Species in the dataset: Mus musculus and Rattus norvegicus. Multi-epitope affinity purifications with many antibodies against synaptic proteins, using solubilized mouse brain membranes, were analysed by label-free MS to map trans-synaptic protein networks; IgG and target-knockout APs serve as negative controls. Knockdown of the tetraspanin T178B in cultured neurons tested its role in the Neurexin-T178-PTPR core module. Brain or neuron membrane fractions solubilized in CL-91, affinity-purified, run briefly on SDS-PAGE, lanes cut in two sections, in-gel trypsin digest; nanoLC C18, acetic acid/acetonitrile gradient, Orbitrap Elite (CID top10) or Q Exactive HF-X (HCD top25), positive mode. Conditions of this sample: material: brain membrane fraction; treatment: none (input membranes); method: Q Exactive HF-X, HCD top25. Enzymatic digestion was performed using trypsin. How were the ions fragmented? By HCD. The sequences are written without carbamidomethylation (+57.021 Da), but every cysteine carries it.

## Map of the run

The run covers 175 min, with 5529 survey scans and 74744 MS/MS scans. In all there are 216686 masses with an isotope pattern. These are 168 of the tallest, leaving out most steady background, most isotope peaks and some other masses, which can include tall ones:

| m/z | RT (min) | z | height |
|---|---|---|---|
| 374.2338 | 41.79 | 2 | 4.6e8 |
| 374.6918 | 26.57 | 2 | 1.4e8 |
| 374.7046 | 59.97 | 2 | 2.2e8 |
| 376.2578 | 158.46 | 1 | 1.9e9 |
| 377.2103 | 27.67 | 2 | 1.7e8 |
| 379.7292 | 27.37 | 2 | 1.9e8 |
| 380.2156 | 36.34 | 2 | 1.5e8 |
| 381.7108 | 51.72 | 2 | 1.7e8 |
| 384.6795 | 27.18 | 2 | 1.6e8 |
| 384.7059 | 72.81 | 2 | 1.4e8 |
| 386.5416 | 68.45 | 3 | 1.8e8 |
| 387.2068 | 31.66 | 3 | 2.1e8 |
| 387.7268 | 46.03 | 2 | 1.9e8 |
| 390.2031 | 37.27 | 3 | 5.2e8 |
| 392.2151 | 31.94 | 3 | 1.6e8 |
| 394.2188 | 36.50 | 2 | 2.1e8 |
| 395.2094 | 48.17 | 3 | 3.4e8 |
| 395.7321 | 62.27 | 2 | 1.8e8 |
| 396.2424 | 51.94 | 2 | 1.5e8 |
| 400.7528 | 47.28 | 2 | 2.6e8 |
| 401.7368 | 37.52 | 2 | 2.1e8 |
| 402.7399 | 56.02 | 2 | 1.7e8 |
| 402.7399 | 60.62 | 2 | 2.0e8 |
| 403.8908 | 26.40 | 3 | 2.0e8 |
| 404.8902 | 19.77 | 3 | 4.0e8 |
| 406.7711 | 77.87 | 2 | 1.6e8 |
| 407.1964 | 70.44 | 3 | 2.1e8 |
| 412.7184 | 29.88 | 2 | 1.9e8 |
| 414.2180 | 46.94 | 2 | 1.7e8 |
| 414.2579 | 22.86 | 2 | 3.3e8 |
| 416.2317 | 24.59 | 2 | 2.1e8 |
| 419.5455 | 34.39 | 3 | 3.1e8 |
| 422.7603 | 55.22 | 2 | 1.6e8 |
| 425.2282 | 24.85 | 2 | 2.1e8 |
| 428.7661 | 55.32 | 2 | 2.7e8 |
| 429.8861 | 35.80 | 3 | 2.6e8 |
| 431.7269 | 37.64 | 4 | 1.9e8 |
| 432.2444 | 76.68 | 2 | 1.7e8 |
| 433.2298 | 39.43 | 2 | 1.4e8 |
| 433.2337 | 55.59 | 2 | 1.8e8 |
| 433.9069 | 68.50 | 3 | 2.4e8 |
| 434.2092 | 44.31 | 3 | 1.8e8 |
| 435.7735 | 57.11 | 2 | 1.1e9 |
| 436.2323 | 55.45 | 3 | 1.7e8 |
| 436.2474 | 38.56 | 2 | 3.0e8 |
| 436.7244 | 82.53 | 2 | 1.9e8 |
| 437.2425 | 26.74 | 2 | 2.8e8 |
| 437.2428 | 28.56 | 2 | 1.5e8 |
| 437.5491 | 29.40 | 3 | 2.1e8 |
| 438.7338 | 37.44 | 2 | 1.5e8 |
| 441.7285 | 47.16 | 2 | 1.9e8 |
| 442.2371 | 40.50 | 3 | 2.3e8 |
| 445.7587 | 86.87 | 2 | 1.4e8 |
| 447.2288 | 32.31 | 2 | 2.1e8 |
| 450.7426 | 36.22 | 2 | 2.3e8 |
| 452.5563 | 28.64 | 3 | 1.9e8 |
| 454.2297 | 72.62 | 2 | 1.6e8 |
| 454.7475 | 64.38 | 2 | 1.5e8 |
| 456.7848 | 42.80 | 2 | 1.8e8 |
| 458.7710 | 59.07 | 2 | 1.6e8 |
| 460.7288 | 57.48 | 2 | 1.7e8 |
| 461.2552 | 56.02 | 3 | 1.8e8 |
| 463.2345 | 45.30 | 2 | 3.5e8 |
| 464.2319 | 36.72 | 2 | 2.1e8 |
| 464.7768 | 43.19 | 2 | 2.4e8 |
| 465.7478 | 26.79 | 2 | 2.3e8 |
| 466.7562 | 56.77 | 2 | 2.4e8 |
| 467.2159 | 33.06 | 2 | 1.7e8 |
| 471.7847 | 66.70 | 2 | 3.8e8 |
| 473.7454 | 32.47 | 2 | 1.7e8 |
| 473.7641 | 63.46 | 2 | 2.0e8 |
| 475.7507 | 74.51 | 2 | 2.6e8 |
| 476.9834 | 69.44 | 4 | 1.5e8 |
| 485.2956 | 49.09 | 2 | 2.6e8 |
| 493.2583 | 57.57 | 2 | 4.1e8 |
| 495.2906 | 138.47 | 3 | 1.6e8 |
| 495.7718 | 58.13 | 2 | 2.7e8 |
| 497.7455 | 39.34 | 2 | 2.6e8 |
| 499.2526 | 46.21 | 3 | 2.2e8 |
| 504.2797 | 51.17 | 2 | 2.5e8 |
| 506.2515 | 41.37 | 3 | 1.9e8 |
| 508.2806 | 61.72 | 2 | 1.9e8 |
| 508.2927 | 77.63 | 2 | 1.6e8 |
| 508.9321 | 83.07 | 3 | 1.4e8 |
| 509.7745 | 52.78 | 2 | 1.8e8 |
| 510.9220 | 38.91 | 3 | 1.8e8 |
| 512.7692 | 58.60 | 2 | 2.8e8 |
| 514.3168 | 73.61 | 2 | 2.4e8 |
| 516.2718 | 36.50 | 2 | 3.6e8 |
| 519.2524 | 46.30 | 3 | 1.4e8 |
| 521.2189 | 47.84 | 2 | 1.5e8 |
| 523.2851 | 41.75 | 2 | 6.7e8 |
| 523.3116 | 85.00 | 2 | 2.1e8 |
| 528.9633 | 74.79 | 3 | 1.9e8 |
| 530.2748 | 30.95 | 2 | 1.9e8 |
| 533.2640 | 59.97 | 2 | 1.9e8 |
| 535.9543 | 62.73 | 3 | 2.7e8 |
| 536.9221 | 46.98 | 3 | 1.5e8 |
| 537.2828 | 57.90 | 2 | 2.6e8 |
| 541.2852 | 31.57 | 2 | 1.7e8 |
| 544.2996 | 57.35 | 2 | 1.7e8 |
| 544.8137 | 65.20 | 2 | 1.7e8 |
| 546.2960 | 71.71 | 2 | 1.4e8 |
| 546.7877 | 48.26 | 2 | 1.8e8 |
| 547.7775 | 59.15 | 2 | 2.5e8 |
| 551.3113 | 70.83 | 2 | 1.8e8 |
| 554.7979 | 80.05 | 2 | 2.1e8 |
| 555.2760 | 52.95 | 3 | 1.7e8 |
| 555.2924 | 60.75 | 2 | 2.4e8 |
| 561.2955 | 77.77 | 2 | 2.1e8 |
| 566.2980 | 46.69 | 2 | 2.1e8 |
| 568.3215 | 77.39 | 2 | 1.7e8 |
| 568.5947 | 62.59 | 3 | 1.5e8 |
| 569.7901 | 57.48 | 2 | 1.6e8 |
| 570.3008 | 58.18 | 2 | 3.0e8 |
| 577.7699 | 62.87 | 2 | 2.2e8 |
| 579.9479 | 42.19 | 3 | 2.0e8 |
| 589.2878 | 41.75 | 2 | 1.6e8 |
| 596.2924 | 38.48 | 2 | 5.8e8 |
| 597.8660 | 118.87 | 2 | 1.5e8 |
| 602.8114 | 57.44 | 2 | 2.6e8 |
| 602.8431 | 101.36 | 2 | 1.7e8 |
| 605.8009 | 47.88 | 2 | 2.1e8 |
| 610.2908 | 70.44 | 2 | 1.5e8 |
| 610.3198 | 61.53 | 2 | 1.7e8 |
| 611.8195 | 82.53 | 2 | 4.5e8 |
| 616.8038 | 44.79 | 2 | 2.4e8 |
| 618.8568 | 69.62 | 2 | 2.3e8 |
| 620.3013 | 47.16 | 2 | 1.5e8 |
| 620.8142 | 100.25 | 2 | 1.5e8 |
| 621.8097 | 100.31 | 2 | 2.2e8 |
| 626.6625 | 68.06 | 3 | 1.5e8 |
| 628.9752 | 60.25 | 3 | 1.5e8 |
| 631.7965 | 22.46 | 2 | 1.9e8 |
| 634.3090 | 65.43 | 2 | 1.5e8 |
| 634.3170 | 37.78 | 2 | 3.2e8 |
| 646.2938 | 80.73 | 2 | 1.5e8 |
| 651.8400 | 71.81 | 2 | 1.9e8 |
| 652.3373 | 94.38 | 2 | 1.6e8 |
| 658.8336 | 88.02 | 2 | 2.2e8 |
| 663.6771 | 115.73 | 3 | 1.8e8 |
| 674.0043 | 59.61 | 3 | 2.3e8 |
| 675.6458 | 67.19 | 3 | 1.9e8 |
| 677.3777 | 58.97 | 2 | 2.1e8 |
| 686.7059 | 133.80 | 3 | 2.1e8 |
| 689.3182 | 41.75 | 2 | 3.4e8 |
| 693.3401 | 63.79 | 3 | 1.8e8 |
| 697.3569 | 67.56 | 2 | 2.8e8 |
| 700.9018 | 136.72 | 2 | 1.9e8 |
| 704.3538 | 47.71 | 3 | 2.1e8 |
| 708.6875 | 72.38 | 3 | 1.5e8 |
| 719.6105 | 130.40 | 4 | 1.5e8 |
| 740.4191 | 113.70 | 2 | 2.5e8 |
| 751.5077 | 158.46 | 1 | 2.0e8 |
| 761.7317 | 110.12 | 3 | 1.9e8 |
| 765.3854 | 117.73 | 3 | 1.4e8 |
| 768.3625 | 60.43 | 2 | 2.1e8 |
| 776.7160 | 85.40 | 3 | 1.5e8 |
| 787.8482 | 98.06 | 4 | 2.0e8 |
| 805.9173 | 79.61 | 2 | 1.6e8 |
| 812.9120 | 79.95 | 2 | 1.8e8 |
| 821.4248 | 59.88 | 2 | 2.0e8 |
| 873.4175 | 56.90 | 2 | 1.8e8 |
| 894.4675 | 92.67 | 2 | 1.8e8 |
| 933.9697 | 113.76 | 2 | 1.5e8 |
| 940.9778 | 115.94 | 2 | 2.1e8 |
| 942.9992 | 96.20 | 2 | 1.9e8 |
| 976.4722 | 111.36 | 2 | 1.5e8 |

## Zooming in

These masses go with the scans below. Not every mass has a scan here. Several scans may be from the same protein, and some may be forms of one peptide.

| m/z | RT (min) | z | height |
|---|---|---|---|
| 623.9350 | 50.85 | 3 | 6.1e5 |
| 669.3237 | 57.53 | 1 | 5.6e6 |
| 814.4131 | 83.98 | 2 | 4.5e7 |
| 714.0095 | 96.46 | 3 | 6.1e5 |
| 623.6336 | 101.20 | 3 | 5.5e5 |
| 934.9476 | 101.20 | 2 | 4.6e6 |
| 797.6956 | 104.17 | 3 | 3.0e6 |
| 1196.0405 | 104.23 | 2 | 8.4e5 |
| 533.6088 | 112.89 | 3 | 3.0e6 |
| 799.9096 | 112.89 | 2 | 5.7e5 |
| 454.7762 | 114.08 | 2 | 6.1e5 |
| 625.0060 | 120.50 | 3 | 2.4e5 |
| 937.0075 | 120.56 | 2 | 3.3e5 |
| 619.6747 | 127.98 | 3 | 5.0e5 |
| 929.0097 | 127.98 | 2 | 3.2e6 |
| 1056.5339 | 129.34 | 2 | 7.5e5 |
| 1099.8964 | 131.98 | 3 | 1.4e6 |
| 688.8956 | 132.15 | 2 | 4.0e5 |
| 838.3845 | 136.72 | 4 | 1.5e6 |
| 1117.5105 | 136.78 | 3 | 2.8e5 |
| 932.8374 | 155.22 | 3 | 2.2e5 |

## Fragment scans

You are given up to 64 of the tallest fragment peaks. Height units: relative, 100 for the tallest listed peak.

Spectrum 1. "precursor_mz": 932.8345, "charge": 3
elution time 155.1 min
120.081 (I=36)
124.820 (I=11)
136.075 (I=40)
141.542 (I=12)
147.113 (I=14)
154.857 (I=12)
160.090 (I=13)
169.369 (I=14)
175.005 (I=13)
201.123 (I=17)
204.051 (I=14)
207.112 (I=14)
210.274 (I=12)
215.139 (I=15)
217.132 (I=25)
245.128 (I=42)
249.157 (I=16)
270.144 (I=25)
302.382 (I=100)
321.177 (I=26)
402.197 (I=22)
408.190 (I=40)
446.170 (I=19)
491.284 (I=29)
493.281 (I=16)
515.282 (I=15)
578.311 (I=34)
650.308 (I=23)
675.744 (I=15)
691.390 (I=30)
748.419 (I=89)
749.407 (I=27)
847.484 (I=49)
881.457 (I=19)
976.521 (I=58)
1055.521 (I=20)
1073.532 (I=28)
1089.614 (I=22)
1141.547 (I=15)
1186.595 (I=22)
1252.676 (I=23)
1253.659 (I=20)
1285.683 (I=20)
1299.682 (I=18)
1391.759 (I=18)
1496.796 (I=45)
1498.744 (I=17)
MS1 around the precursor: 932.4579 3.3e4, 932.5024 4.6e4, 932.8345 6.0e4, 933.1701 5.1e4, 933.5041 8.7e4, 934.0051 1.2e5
Assignments:
120.081 imm F
136.075 imm Y
147.113 y1
201.123 int SL
217.132 int PF-CO
245.128 int PF
270.144 b3-H2O
321.177 y3
402.197 b4
408.190 int PFY
446.170 int DCVA
491.284 y5
515.282 b5
578.311 y6
650.308 int PFYLE
691.390 y7
748.419 y8
847.484 y9
976.521 y10
1055.521 b10-H2O
1073.532 b10
1089.614 y11
1186.595 b11
1252.676 y12
1253.659 y12 M+1
1299.682 b12
1496.796 y14
Matches:
  SSLNIIDCVAILPFYLEVGLSGLSSK at M+1, 0.99
Protein: Voltage-gated potassium channel KCNC3 (Kcnc3, Q63959)

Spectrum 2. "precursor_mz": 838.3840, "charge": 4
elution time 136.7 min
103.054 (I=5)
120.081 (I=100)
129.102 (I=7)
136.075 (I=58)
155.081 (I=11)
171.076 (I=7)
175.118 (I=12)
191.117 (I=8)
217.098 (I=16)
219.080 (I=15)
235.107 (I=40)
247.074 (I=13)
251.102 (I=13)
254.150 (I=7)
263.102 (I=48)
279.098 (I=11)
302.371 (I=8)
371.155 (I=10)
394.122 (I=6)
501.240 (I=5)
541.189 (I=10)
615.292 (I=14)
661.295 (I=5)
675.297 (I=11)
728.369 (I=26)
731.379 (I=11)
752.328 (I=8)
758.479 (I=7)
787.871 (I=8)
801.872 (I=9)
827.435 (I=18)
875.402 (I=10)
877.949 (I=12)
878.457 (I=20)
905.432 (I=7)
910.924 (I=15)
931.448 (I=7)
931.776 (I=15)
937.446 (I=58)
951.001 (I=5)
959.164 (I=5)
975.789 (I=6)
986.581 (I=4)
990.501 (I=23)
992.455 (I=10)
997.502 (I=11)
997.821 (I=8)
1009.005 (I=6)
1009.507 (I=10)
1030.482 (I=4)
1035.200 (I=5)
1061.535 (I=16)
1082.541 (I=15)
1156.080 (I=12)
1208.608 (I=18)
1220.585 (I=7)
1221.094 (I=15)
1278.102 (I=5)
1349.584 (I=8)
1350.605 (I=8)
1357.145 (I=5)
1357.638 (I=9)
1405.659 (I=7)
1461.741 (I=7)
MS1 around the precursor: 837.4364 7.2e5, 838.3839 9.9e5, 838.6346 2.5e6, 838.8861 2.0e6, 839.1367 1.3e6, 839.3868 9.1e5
Assignments:
120.081 imm F
136.075 imm Y
155.081 int PG
175.118 y1
235.107 a2
251.102 int DY-CO
254.150 int PGV
263.102 b2
279.098 int DY
371.155 int DPGT
394.122 int DYD
501.240 y3
541.189 b4
615.292 y4
728.369 y5
731.379 y12 2+
827.435 y6
877.949 y14 2+
878.457 y14 2+ M+1
937.446 y23 3+
975.789 y24 3+
990.501 y7
1009.005 y16 2+
1009.507 y16 2+ M+1
1061.535 y8
1082.541 y17 2+
1156.080 y18 2+
1208.608 y9
1220.585 y19 2+
1221.094 y19 2+ M+1
1278.102 y20 2+
1357.145 y22 2+
1357.638 y22 2+ M+1
1405.659 y23 2+
1461.741 y12
Matches:
  FDYDPGTDEFFFDRHPGVFAYVLNYYR, 0.99
Protein: Voltage-gated potassium channel KCNC3 (Kcnc3, Q63959)

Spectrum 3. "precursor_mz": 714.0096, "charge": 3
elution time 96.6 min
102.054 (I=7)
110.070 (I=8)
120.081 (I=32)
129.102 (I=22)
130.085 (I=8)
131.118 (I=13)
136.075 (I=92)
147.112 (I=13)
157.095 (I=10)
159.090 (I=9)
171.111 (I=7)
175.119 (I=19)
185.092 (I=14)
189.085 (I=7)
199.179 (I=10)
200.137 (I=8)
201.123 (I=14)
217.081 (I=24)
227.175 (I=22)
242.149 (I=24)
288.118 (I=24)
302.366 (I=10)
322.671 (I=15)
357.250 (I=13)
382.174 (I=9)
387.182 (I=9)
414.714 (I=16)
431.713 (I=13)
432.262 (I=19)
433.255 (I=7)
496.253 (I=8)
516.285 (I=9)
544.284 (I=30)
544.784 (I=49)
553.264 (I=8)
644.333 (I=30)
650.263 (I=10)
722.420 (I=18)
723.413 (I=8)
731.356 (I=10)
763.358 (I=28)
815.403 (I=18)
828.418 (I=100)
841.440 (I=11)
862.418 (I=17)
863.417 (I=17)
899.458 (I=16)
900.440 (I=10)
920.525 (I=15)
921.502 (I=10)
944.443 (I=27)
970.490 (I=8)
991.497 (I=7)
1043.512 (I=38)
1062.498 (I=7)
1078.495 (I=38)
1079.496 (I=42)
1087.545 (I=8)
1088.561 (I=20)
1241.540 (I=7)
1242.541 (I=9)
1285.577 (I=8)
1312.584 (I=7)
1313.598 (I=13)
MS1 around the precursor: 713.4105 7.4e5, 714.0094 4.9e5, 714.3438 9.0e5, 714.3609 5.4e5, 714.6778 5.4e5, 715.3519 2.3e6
Assignments:
120.081 imm F
136.075 imm Y
157.095 int PS-CO
175.119 y1
185.092 int PS
189.085 int TD-CO
201.123 int VT
217.081 int TD
322.671 y6 2+
382.174 b6 2+
414.714 y8 2+
431.713 b7 2+
432.262 y4
644.333 y6
650.263 b5
731.356 y7
763.358 b6
828.418 y8
862.418 b7
863.417 b7 M+1
899.458 y9
1062.498 y10
1078.495 b9
1079.496 b9 M+1
1241.540 b10
1242.541 b10 M+1
1312.584 b11
Matches:
  DRACFLVTDYAPSPDGSIR, 0.99
Protein: Voltage-gated potassium channel KCNC3 (Kcnc3, Q63959)

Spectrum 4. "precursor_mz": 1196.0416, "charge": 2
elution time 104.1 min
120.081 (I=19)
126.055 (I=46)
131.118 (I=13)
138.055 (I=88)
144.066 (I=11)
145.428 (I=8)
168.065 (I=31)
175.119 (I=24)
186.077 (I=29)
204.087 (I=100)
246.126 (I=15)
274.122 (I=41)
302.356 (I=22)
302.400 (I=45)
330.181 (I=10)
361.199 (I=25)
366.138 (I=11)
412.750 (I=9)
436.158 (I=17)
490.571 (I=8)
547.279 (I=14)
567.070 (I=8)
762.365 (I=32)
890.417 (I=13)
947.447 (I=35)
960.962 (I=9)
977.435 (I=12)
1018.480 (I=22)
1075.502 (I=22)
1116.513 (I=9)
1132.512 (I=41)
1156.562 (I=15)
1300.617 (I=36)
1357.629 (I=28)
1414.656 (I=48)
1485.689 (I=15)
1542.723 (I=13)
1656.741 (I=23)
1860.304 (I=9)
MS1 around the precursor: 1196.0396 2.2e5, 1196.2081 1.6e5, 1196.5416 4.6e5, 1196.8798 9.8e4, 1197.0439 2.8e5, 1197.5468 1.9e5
Assignments:
120.081 imm F
175.119 y1
246.126 a2
274.122 b2
361.199 y2
436.158 int CFQ
547.279 y3
762.365 y6
890.417 y8
947.447 y9
977.435 b10
1018.480 y10
1075.502 y11
1132.512 y12
1300.617 y14
1357.629 y15
1414.656 y16
1485.689 y17
1542.723 y18
1656.741 y20
Matches:
  LCFQDAGGGAGGPAGGAGGAGGTWWR, 0.99
Protein: Voltage-gated potassium channel KCNC3 (Kcnc3, Q63959)

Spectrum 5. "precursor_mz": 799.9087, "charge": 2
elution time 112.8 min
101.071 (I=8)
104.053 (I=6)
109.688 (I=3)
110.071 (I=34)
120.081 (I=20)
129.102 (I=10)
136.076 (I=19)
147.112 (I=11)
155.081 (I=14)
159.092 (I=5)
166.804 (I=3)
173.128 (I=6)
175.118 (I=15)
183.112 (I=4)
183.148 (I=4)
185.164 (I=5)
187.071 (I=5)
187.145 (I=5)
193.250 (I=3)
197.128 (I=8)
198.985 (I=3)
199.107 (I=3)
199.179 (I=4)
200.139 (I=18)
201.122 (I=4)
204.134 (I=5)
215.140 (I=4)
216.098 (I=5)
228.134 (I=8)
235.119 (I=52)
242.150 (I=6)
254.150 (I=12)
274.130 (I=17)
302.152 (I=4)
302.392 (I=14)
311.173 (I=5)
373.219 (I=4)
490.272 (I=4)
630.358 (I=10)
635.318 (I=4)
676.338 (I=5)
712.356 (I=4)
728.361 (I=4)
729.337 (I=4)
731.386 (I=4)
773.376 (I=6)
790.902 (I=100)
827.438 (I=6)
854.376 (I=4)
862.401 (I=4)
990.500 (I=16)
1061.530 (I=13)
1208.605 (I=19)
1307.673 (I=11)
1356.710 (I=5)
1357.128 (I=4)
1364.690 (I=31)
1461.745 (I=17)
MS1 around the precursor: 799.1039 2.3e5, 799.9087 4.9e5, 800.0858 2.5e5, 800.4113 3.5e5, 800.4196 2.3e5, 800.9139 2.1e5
Relative to scan 2, this peptide measures about 1751.70 Da lighter. Shared peaks include scan 2's y1, y6, y7, y8, y9 and y12.
Assignments:
110.071 imm H
120.081 imm F
136.076 imm Y
155.081 int PG
175.118 y1
200.139 int LN-CO
228.134 int LN
235.119 b2
254.150 int PGV
274.130 b3-H2O
635.318 int PGVFAY
790.902 prec-H2O 2+
827.438 y6
990.500 y7
1061.530 y8
1208.605 y9
1307.673 y10
1364.690 y11
1461.745 y12
Matches:
  HPGVFAYVLNYYR, 0.99
Protein: Voltage-gated potassium channel KCNC3 (Kcnc3, Q63959) (or a close relative)

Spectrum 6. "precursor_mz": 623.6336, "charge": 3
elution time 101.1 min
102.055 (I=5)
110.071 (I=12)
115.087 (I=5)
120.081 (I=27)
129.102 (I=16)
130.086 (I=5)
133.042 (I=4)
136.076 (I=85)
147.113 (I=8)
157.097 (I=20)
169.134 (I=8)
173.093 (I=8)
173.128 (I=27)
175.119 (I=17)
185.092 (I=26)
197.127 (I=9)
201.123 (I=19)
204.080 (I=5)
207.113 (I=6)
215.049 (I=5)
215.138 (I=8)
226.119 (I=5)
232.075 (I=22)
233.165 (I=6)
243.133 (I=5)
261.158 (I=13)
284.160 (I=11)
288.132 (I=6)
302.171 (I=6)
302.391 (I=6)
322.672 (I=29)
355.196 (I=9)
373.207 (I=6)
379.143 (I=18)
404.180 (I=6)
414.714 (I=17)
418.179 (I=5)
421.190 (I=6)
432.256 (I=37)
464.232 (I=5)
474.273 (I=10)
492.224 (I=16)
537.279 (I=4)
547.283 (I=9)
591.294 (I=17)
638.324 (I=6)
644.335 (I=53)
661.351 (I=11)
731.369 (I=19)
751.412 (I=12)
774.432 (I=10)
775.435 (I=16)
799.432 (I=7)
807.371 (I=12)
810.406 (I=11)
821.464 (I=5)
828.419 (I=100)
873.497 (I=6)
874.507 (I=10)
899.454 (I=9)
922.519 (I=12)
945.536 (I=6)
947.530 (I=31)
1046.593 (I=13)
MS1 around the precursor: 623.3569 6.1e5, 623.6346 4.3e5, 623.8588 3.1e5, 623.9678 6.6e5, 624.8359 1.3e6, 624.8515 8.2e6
Relative to scan 3, the neutral mass is about 271.13 Da lighter. The peaks in common include scan 3's y1, y4, y6, y6 2+, y7, y8, y8 2+ and y9. Moved by the same mass: that scan's b5 to 379.143 (b3 here), b6 to 492.224 (b4 here), b7 to 591.294 (b5 here), b9 to 807.371 (b7 here).
Assignments:
120.081 imm F
133.042 imm C(cam)
136.076 imm Y
157.097 int PS-CO
175.119 y1
185.092 int PS
204.080 a2
232.075 b2
322.672 y6 2+
379.143 b3
414.714 y8 2+
421.190 int CFL
432.256 y4
464.232 a4
492.224 b4
547.283 y5
591.294 b5
644.335 y6
731.369 y7
807.371 b7
810.406 y8-H2O
828.419 y8
899.454 y9
Matches:
  ACFLVTDYAPSPDGSIR, 0.99
Protein: Voltage-gated potassium channel KCNC3 (Kcnc3, Q63959)
Apparently also in the isolation window: SLTAVLSAELNK (2+, m/z 623.36): y1 147.113, b2 201.123, y2 261.158, b3 302.171, b4 373.207, y6 661.351, y7 774.432, y8 873.497

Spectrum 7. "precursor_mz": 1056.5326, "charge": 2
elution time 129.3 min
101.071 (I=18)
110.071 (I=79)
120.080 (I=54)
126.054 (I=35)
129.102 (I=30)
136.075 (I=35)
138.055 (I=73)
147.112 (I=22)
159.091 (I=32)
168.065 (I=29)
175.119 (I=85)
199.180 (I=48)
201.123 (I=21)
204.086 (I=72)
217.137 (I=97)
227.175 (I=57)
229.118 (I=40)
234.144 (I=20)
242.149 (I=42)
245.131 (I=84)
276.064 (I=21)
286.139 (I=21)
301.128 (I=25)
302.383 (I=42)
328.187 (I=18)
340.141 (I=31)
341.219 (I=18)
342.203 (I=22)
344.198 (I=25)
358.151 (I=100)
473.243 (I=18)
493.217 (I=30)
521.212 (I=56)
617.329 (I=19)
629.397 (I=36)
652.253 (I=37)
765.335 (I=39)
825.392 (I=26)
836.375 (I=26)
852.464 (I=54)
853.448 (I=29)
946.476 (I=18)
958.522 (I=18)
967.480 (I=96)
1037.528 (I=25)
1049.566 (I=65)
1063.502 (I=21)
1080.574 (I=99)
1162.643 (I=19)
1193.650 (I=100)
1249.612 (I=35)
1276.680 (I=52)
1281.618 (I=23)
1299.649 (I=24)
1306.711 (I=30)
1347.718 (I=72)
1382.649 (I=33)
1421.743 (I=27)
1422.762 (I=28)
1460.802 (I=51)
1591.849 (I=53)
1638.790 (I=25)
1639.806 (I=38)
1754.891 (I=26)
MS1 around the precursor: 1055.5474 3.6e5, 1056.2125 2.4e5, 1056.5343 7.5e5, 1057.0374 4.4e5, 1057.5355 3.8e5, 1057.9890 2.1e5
Assignments:
110.071 imm H
120.080 imm F
136.075 imm Y
175.119 y1
328.187 int DIV
340.141 b3-H2O
342.203 int VLE
358.151 b3
493.217 a4
521.212 b4
629.397 y5
652.253 b5
765.335 b6
836.375 b7
946.476 y16 2+
1049.566 y9
1063.502 b9
1162.643 y10
1276.680 y11
1347.718 y12
1460.802 y13
1591.849 y14
1754.891 y15
Matches:
  GYHYMLANLGFTDIVLER, 0.99
Protein: Glutamate receptor 3 (Gria3, Q9Z2W9)

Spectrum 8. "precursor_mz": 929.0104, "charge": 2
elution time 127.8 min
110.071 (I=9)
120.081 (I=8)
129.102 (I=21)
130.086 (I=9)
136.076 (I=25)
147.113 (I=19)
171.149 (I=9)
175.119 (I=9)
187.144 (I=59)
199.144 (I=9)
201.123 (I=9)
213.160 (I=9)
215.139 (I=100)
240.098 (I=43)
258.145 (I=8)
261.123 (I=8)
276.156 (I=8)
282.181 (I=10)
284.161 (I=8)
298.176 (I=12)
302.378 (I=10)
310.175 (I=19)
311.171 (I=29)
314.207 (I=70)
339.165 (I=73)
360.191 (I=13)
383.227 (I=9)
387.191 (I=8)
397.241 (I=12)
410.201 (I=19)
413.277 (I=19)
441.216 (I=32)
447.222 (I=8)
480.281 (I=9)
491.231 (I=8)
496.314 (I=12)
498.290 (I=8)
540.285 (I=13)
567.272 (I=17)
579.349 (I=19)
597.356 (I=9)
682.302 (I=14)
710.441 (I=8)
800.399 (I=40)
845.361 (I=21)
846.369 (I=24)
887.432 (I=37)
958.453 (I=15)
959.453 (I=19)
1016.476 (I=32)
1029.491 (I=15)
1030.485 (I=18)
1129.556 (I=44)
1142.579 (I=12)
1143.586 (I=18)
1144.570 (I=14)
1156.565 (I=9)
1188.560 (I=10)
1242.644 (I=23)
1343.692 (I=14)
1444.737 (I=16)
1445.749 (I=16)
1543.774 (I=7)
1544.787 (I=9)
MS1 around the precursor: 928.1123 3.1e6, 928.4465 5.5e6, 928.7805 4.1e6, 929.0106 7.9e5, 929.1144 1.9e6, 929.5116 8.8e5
Assignments:
129.102 y1-H2O
130.086 y1-NH3
136.076 imm Y
147.113 y1
171.149 int VV-CO
187.144 a2
199.144 int VV
201.123 int VT
213.160 int IV
215.139 b2
261.123 int PY
310.175 y2
314.207 b3
360.191 int PYV
413.277 b4
441.216 y3
447.222 int SPYV
491.231 int PYVM
496.314 b5-H2O
540.285 y4
597.356 b6-H2O
710.441 b7-H2O
800.399 y6
887.432 y7
1016.476 y8
1129.556 y9
1242.644 y10
1343.692 y11
1444.737 y12
1445.749 y12 M+1
Matches:
  TIVVTTILESPYVMYK, 0.99
Protein: Glutamate receptor 3 (Gria3, Q9Z2W9)

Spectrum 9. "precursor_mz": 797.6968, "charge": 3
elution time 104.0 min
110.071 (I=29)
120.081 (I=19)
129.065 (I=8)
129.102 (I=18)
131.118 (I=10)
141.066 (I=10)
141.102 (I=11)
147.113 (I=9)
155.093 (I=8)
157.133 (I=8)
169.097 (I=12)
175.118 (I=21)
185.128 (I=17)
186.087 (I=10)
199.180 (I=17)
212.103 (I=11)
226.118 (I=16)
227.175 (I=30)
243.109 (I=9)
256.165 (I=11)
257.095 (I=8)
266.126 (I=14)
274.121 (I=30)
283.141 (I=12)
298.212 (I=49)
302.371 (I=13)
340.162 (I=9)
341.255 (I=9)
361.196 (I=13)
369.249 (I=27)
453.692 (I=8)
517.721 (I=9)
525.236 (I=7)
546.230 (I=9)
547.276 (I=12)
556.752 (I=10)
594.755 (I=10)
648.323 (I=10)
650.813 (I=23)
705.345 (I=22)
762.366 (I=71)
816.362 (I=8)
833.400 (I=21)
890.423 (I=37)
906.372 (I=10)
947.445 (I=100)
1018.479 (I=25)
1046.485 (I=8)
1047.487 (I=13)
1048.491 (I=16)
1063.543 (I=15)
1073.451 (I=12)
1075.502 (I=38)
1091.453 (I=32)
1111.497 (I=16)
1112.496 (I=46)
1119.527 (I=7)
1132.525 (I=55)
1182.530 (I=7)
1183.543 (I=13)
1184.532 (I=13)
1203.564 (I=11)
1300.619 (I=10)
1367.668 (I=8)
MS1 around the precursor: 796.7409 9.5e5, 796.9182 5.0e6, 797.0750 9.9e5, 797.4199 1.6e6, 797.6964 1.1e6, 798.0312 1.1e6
The same neutral mass as scan 4, at another charge and at about the same time. Recurring here: that scan's y3, y6, y8, y9, y10, y11, y12 and y14.
Assignments:
120.081 imm F
129.065 int AG
141.102 int PA-CO
169.097 int PA
175.118 y1
186.087 int AGG
212.103 int GGP
226.118 int GPA
243.109 int AGGG
274.121 b2
283.141 int AGGP
361.196 y2
547.276 y3
648.323 y4
650.813 y14 2+
705.345 y5
762.366 y6
833.400 y7
890.423 y8
906.372 b9
947.445 y9
1018.479 y10
1073.451 b12-H2O
1075.502 y11
1091.453 b12
1132.525 y12
1203.564 y13
1300.619 y14
Matches:
  LCFQDAGGGAGGPAGGAGGAGGTWWR, 0.99
Protein: Voltage-gated potassium channel KCNC3 (Kcnc3, Q63959)

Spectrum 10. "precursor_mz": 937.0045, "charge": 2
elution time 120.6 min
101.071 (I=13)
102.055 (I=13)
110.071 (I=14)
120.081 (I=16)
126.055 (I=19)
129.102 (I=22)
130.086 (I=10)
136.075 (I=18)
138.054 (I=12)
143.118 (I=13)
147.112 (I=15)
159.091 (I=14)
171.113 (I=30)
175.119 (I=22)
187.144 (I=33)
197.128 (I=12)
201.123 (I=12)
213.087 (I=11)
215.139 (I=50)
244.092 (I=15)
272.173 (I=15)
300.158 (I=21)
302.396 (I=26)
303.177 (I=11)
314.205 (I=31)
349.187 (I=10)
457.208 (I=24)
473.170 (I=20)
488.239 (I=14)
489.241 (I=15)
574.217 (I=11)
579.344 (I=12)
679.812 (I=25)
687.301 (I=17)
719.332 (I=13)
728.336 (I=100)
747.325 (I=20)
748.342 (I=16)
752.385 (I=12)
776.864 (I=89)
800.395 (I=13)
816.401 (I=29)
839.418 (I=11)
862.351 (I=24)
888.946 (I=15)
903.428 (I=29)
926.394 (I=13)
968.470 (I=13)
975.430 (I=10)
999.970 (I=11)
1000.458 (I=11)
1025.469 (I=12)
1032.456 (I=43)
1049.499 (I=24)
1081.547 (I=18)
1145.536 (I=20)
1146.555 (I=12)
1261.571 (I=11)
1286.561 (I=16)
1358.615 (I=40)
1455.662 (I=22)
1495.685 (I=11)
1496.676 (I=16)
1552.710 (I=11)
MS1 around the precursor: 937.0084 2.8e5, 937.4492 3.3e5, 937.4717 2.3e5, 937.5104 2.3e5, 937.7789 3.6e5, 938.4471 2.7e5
Compared with scan 8, the neutral mass is about 15.99 Da heavier. Recurring here: scan 8's b2, b3 and y1. Moved by the same mass: that scan's y3 to 457.208, y6 to 816.401, y7 to 903.428, y8 to 1032.456, y9 to 1145.536.
Assignments:
102.055 imm E
129.102 y1-H2O
130.086 y1-NH3
136.075 imm Y
147.112 y1
187.144 a2
197.128 b2-H2O
215.139 b2
314.205 b3
457.208 y3
719.332 y5
752.385 y6-CH4SO
816.401 y6
839.418 y7-CH4SO
903.428 y7
968.470 y8-CH4SO
1032.456 y8
1081.547 y9-CH4SO
1145.536 y9
1146.555 y9 M+1
Matches:
  TIVVTTILESPYVM(+15.99)YK, 0.99
Protein: Glutamate receptor 3 (Gria3, Q9Z2W9)
Apparently also in the isolation window: GGEPDMETLILTPPPGTAGLDEEGEAGR (3+, m/z 937.11): y1 175.119, b3 244.092, y3 303.177, y5 489.241, y7 747.325, y8 862.351, y9 975.430, y13 1261.571, y14 1358.615, y15 1455.662, y16 1552.710

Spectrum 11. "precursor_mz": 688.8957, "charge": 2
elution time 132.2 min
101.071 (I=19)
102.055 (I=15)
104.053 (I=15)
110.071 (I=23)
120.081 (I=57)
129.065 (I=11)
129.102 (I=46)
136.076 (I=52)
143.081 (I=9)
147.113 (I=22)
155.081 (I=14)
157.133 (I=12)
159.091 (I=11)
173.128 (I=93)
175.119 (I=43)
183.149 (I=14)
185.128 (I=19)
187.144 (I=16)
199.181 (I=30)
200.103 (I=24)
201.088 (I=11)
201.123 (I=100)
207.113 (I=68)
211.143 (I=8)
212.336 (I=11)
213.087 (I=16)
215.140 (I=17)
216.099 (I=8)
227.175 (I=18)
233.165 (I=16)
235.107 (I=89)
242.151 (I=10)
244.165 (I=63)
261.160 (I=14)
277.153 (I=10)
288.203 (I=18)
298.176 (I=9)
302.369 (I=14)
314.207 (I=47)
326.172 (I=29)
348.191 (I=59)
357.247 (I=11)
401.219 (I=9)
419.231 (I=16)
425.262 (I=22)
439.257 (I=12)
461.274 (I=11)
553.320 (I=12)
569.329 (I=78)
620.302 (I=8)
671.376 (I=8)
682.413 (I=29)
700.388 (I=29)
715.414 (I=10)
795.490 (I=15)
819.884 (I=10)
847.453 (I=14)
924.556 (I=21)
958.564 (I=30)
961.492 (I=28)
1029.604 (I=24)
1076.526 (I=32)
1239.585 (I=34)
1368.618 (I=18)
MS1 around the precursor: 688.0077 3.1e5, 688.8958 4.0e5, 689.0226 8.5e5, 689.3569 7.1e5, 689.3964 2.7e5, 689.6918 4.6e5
Assignments:
120.081 imm F
129.102 y1-H2O
136.076 imm Y
147.113 y1
207.113 a2
235.107 b2
244.165 y2
326.172 int IPD
348.191 b3
357.247 y3
401.219 b4-H2O
419.231 b4
439.257 int LIPD
461.274 int IAYL
569.329 y5
682.413 y6
795.490 y7
958.564 y8
1029.604 y9
Matches:
  SFIAYLIPDIPK, 0.99
Protein: Anoctamin-3 (Ano3, A2AHL1)
Apparently also in the isolation window: SLLLAGAAEYDNFFQHLR (3+, m/z 689.02): y1 175.119, b2 201.123, y2 288.203, b3 314.207, y3 425.262, y4 553.320, y5 700.388, y6 847.453, y7 961.492, y8 1076.526, y9 1239.585, y10 1368.618

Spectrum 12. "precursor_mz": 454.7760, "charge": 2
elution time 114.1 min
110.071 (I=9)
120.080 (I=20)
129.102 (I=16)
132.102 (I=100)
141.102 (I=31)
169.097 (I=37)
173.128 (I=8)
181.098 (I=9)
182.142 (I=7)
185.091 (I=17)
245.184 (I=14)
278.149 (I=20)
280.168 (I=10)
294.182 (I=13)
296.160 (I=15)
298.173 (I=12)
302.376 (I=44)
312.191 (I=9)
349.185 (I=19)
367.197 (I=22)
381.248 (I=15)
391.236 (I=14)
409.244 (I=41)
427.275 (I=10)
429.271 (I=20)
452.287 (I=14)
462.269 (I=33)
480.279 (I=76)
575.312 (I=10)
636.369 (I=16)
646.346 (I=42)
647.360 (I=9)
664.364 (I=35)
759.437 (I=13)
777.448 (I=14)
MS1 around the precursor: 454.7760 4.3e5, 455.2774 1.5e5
Assignments:
132.102 y1
141.102 a2
169.097 b2
185.091 int PS
245.184 y2
278.149 int PPT-H2O
280.168 int LPS-H2O
294.182 int PTL-H2O
296.160 int PPT
298.173 int LPS
312.191 int PTL
349.185 b4-H2O
367.197 b4
409.244 int PPTL
429.271 y4
452.287 a5
462.269 b5-H2O
480.279 b5
636.369 a7
646.346 b7-H2O
647.360 b7-H2O M+1
664.364 b7
759.437 b8-H2O
777.448 b8
Matches:
  APPTLPSIL, 0.99
Protein: Voltage-gated potassium channel KCNC3 (Kcnc3, Q63959)

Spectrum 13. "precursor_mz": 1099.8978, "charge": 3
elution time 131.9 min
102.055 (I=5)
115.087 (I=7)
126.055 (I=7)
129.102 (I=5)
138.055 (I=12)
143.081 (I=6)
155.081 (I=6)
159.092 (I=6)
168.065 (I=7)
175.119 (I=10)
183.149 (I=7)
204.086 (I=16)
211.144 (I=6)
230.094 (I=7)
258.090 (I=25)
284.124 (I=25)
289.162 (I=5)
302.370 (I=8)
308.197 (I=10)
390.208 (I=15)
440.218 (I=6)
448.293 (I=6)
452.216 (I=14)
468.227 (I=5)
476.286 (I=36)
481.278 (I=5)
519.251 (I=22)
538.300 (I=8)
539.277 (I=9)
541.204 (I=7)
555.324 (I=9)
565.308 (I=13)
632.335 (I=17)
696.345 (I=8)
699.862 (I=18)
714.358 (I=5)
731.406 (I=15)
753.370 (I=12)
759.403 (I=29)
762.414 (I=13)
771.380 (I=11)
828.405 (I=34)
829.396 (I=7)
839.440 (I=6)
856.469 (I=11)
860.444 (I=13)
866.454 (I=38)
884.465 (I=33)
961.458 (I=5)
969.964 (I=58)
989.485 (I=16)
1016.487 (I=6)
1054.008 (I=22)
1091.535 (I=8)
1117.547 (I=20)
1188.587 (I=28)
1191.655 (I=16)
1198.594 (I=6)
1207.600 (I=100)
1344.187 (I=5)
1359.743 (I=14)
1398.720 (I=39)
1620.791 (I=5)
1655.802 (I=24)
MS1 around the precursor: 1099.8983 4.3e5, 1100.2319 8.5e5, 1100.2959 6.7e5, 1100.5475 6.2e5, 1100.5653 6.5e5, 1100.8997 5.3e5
Assignments:
102.055 imm E
155.081 int PG
175.119 y1
183.149 int LP-CO
211.144 int LP
230.094 int PC-CO
258.090 int PC
284.124 int PGE
289.162 y2
308.197 int LPP
390.208 y3
452.216 int PAPGE
468.227 int PCPL
476.286 int PPLPA
519.251 y4
539.277 int PLAQE
541.204 int PGEPC
565.308 b8-H2O
632.335 y5
696.345 b9-H2O
699.862 y12 2+
714.358 b9
731.406 y6
753.370 b10-H2O
771.380 b10
828.405 y14 2+
856.469 a11
860.444 y7
866.454 b11-H2O
884.465 b11
961.458 y17-NH3 2+
969.964 y17 2+
989.485 y8
1054.008 y19 2+
1117.547 y9
1188.587 y10
1191.655 b14
1198.594 y22-H2O 2+
1207.600 y22 2+
1359.743 b16
1398.720 y12
1655.802 y14
Matches:
  GGAGGLGIMGLPPLPAPGEPCPLAQEEVIETNR, 0.99
Protein: Voltage-gated potassium channel KCNC3 (Kcnc3, Q63959)

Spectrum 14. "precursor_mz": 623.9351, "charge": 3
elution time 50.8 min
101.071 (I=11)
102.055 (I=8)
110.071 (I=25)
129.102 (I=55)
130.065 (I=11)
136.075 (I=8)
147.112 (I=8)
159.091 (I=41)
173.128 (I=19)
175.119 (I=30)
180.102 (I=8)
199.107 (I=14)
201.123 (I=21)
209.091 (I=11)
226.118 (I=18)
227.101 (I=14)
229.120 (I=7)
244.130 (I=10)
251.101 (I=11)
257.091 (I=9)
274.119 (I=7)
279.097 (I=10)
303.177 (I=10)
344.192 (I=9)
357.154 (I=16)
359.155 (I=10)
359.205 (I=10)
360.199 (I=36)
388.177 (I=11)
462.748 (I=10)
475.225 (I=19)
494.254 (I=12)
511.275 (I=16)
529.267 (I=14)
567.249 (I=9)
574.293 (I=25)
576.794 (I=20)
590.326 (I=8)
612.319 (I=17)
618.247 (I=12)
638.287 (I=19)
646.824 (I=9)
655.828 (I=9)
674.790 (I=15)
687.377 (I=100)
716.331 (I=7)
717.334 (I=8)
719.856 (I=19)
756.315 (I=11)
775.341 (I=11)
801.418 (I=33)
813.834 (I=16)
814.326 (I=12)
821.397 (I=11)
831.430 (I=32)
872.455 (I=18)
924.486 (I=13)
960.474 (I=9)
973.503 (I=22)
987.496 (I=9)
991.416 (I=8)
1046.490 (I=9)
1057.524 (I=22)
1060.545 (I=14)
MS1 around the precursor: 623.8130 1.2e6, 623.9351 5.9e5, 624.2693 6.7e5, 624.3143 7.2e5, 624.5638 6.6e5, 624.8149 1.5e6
Assignments:
102.055 imm E
110.071 imm H
136.075 imm Y
175.119 y1
226.118 b2-H2O
244.130 b2
359.155 b3
388.177 y6 2+
567.249 y4
618.247 y10 2+
638.287 y5
674.790 y11 2+
756.315 y12 2+
775.341 y6
813.834 y13 2+
814.326 y13 2+ M+1
991.416 y8
Matches:
  DKDYLDESEHANYDR, 0.99
Protein: Anoctamin-3 (Ano3, A2AHL1)
Apparently also in the isolation window: RKQPPTSEPMASQPEGSLVDGQR (4+, m/z 624.56): y2 303.177, y3 360.199, y4 475.225, y5 574.293, y6 687.377, y8 831.430, b8 924.486, y9 960.474, y10 1057.524

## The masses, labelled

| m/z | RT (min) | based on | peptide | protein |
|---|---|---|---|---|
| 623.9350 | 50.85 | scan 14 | DKDYLDESEHANYDR | Ano3 |
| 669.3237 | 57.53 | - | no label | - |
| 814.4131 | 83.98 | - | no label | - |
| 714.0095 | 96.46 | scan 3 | DRACFLVTDYAPSPDGSIR | Kcnc3 |
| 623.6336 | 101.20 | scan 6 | ACFLVTDYAPSPDGSIR | Kcnc3 |
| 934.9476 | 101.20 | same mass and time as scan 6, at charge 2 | ACFLVTDYAPSPDGSIR | Kcnc3 |
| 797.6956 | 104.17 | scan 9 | LCFQDAGGGAGGPAGGAGGAGGTWWR | Kcnc3 |
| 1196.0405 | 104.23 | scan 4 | LCFQDAGGGAGGPAGGAGGAGGTWWR | Kcnc3 |
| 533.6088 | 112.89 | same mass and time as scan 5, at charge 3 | HPGVFAYVLNYYR | Kcnc3 (or a close relative) |
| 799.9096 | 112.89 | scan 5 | HPGVFAYVLNYYR | Kcnc3 (or a close relative) |
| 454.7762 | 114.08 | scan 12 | APPTLPSIL | Kcnc3 |
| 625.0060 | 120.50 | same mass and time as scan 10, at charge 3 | TIVVTTILESPYVM(+15.99)YK | Gria3 |
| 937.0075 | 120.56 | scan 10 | TIVVTTILESPYVM(+15.99)YK | Gria3 |
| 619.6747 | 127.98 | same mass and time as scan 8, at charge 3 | TIVVTTILESPYVMYK | Gria3 |
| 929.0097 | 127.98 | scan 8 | TIVVTTILESPYVMYK | Gria3 |
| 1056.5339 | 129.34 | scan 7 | GYHYMLANLGFTDIVLER | Gria3 |
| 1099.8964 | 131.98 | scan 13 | GGAGGLGIMGLPPLPAPGEPCPLAQEEVIETNR | Kcnc3 |
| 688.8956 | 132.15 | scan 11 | SFIAYLIPDIPK | Ano3 |
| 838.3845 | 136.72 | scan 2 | FDYDPGTDEFFFDRHPGVFAYVLNYYR | Kcnc3 |
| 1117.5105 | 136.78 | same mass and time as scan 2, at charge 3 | FDYDPGTDEFFFDRHPGVFAYVLNYYR | Kcnc3 |
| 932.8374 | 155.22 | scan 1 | SSLNIIDCVAILPFYLEVGLSGLSSK at M+1 | Kcnc3 |

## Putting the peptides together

- Scans 1, 2, 3, 4, 5, 6, 9, 12 and 13: 8 peptides of Voltage-gated potassium channel KCNC3 (Kcnc3, Q63959). These scans cover residues 128-154, 246-271, 380-405, 627-659, 705-723 and 761-769 of its 769 residues. 1 of the peptides could also come from a close relative.
- Scans 7, 8 and 10: 2 peptides of Glutamate receptor 3 (Gria3, Q9Z2W9). These scans cover residues 236-253 and 418-433 of its 888 residues.
- Scans 11 and 14: 2 peptides of Anoctamin-3 (Ano3, A2AHL1). These scans cover residues 109-123 and 929-940 of its 981 residues.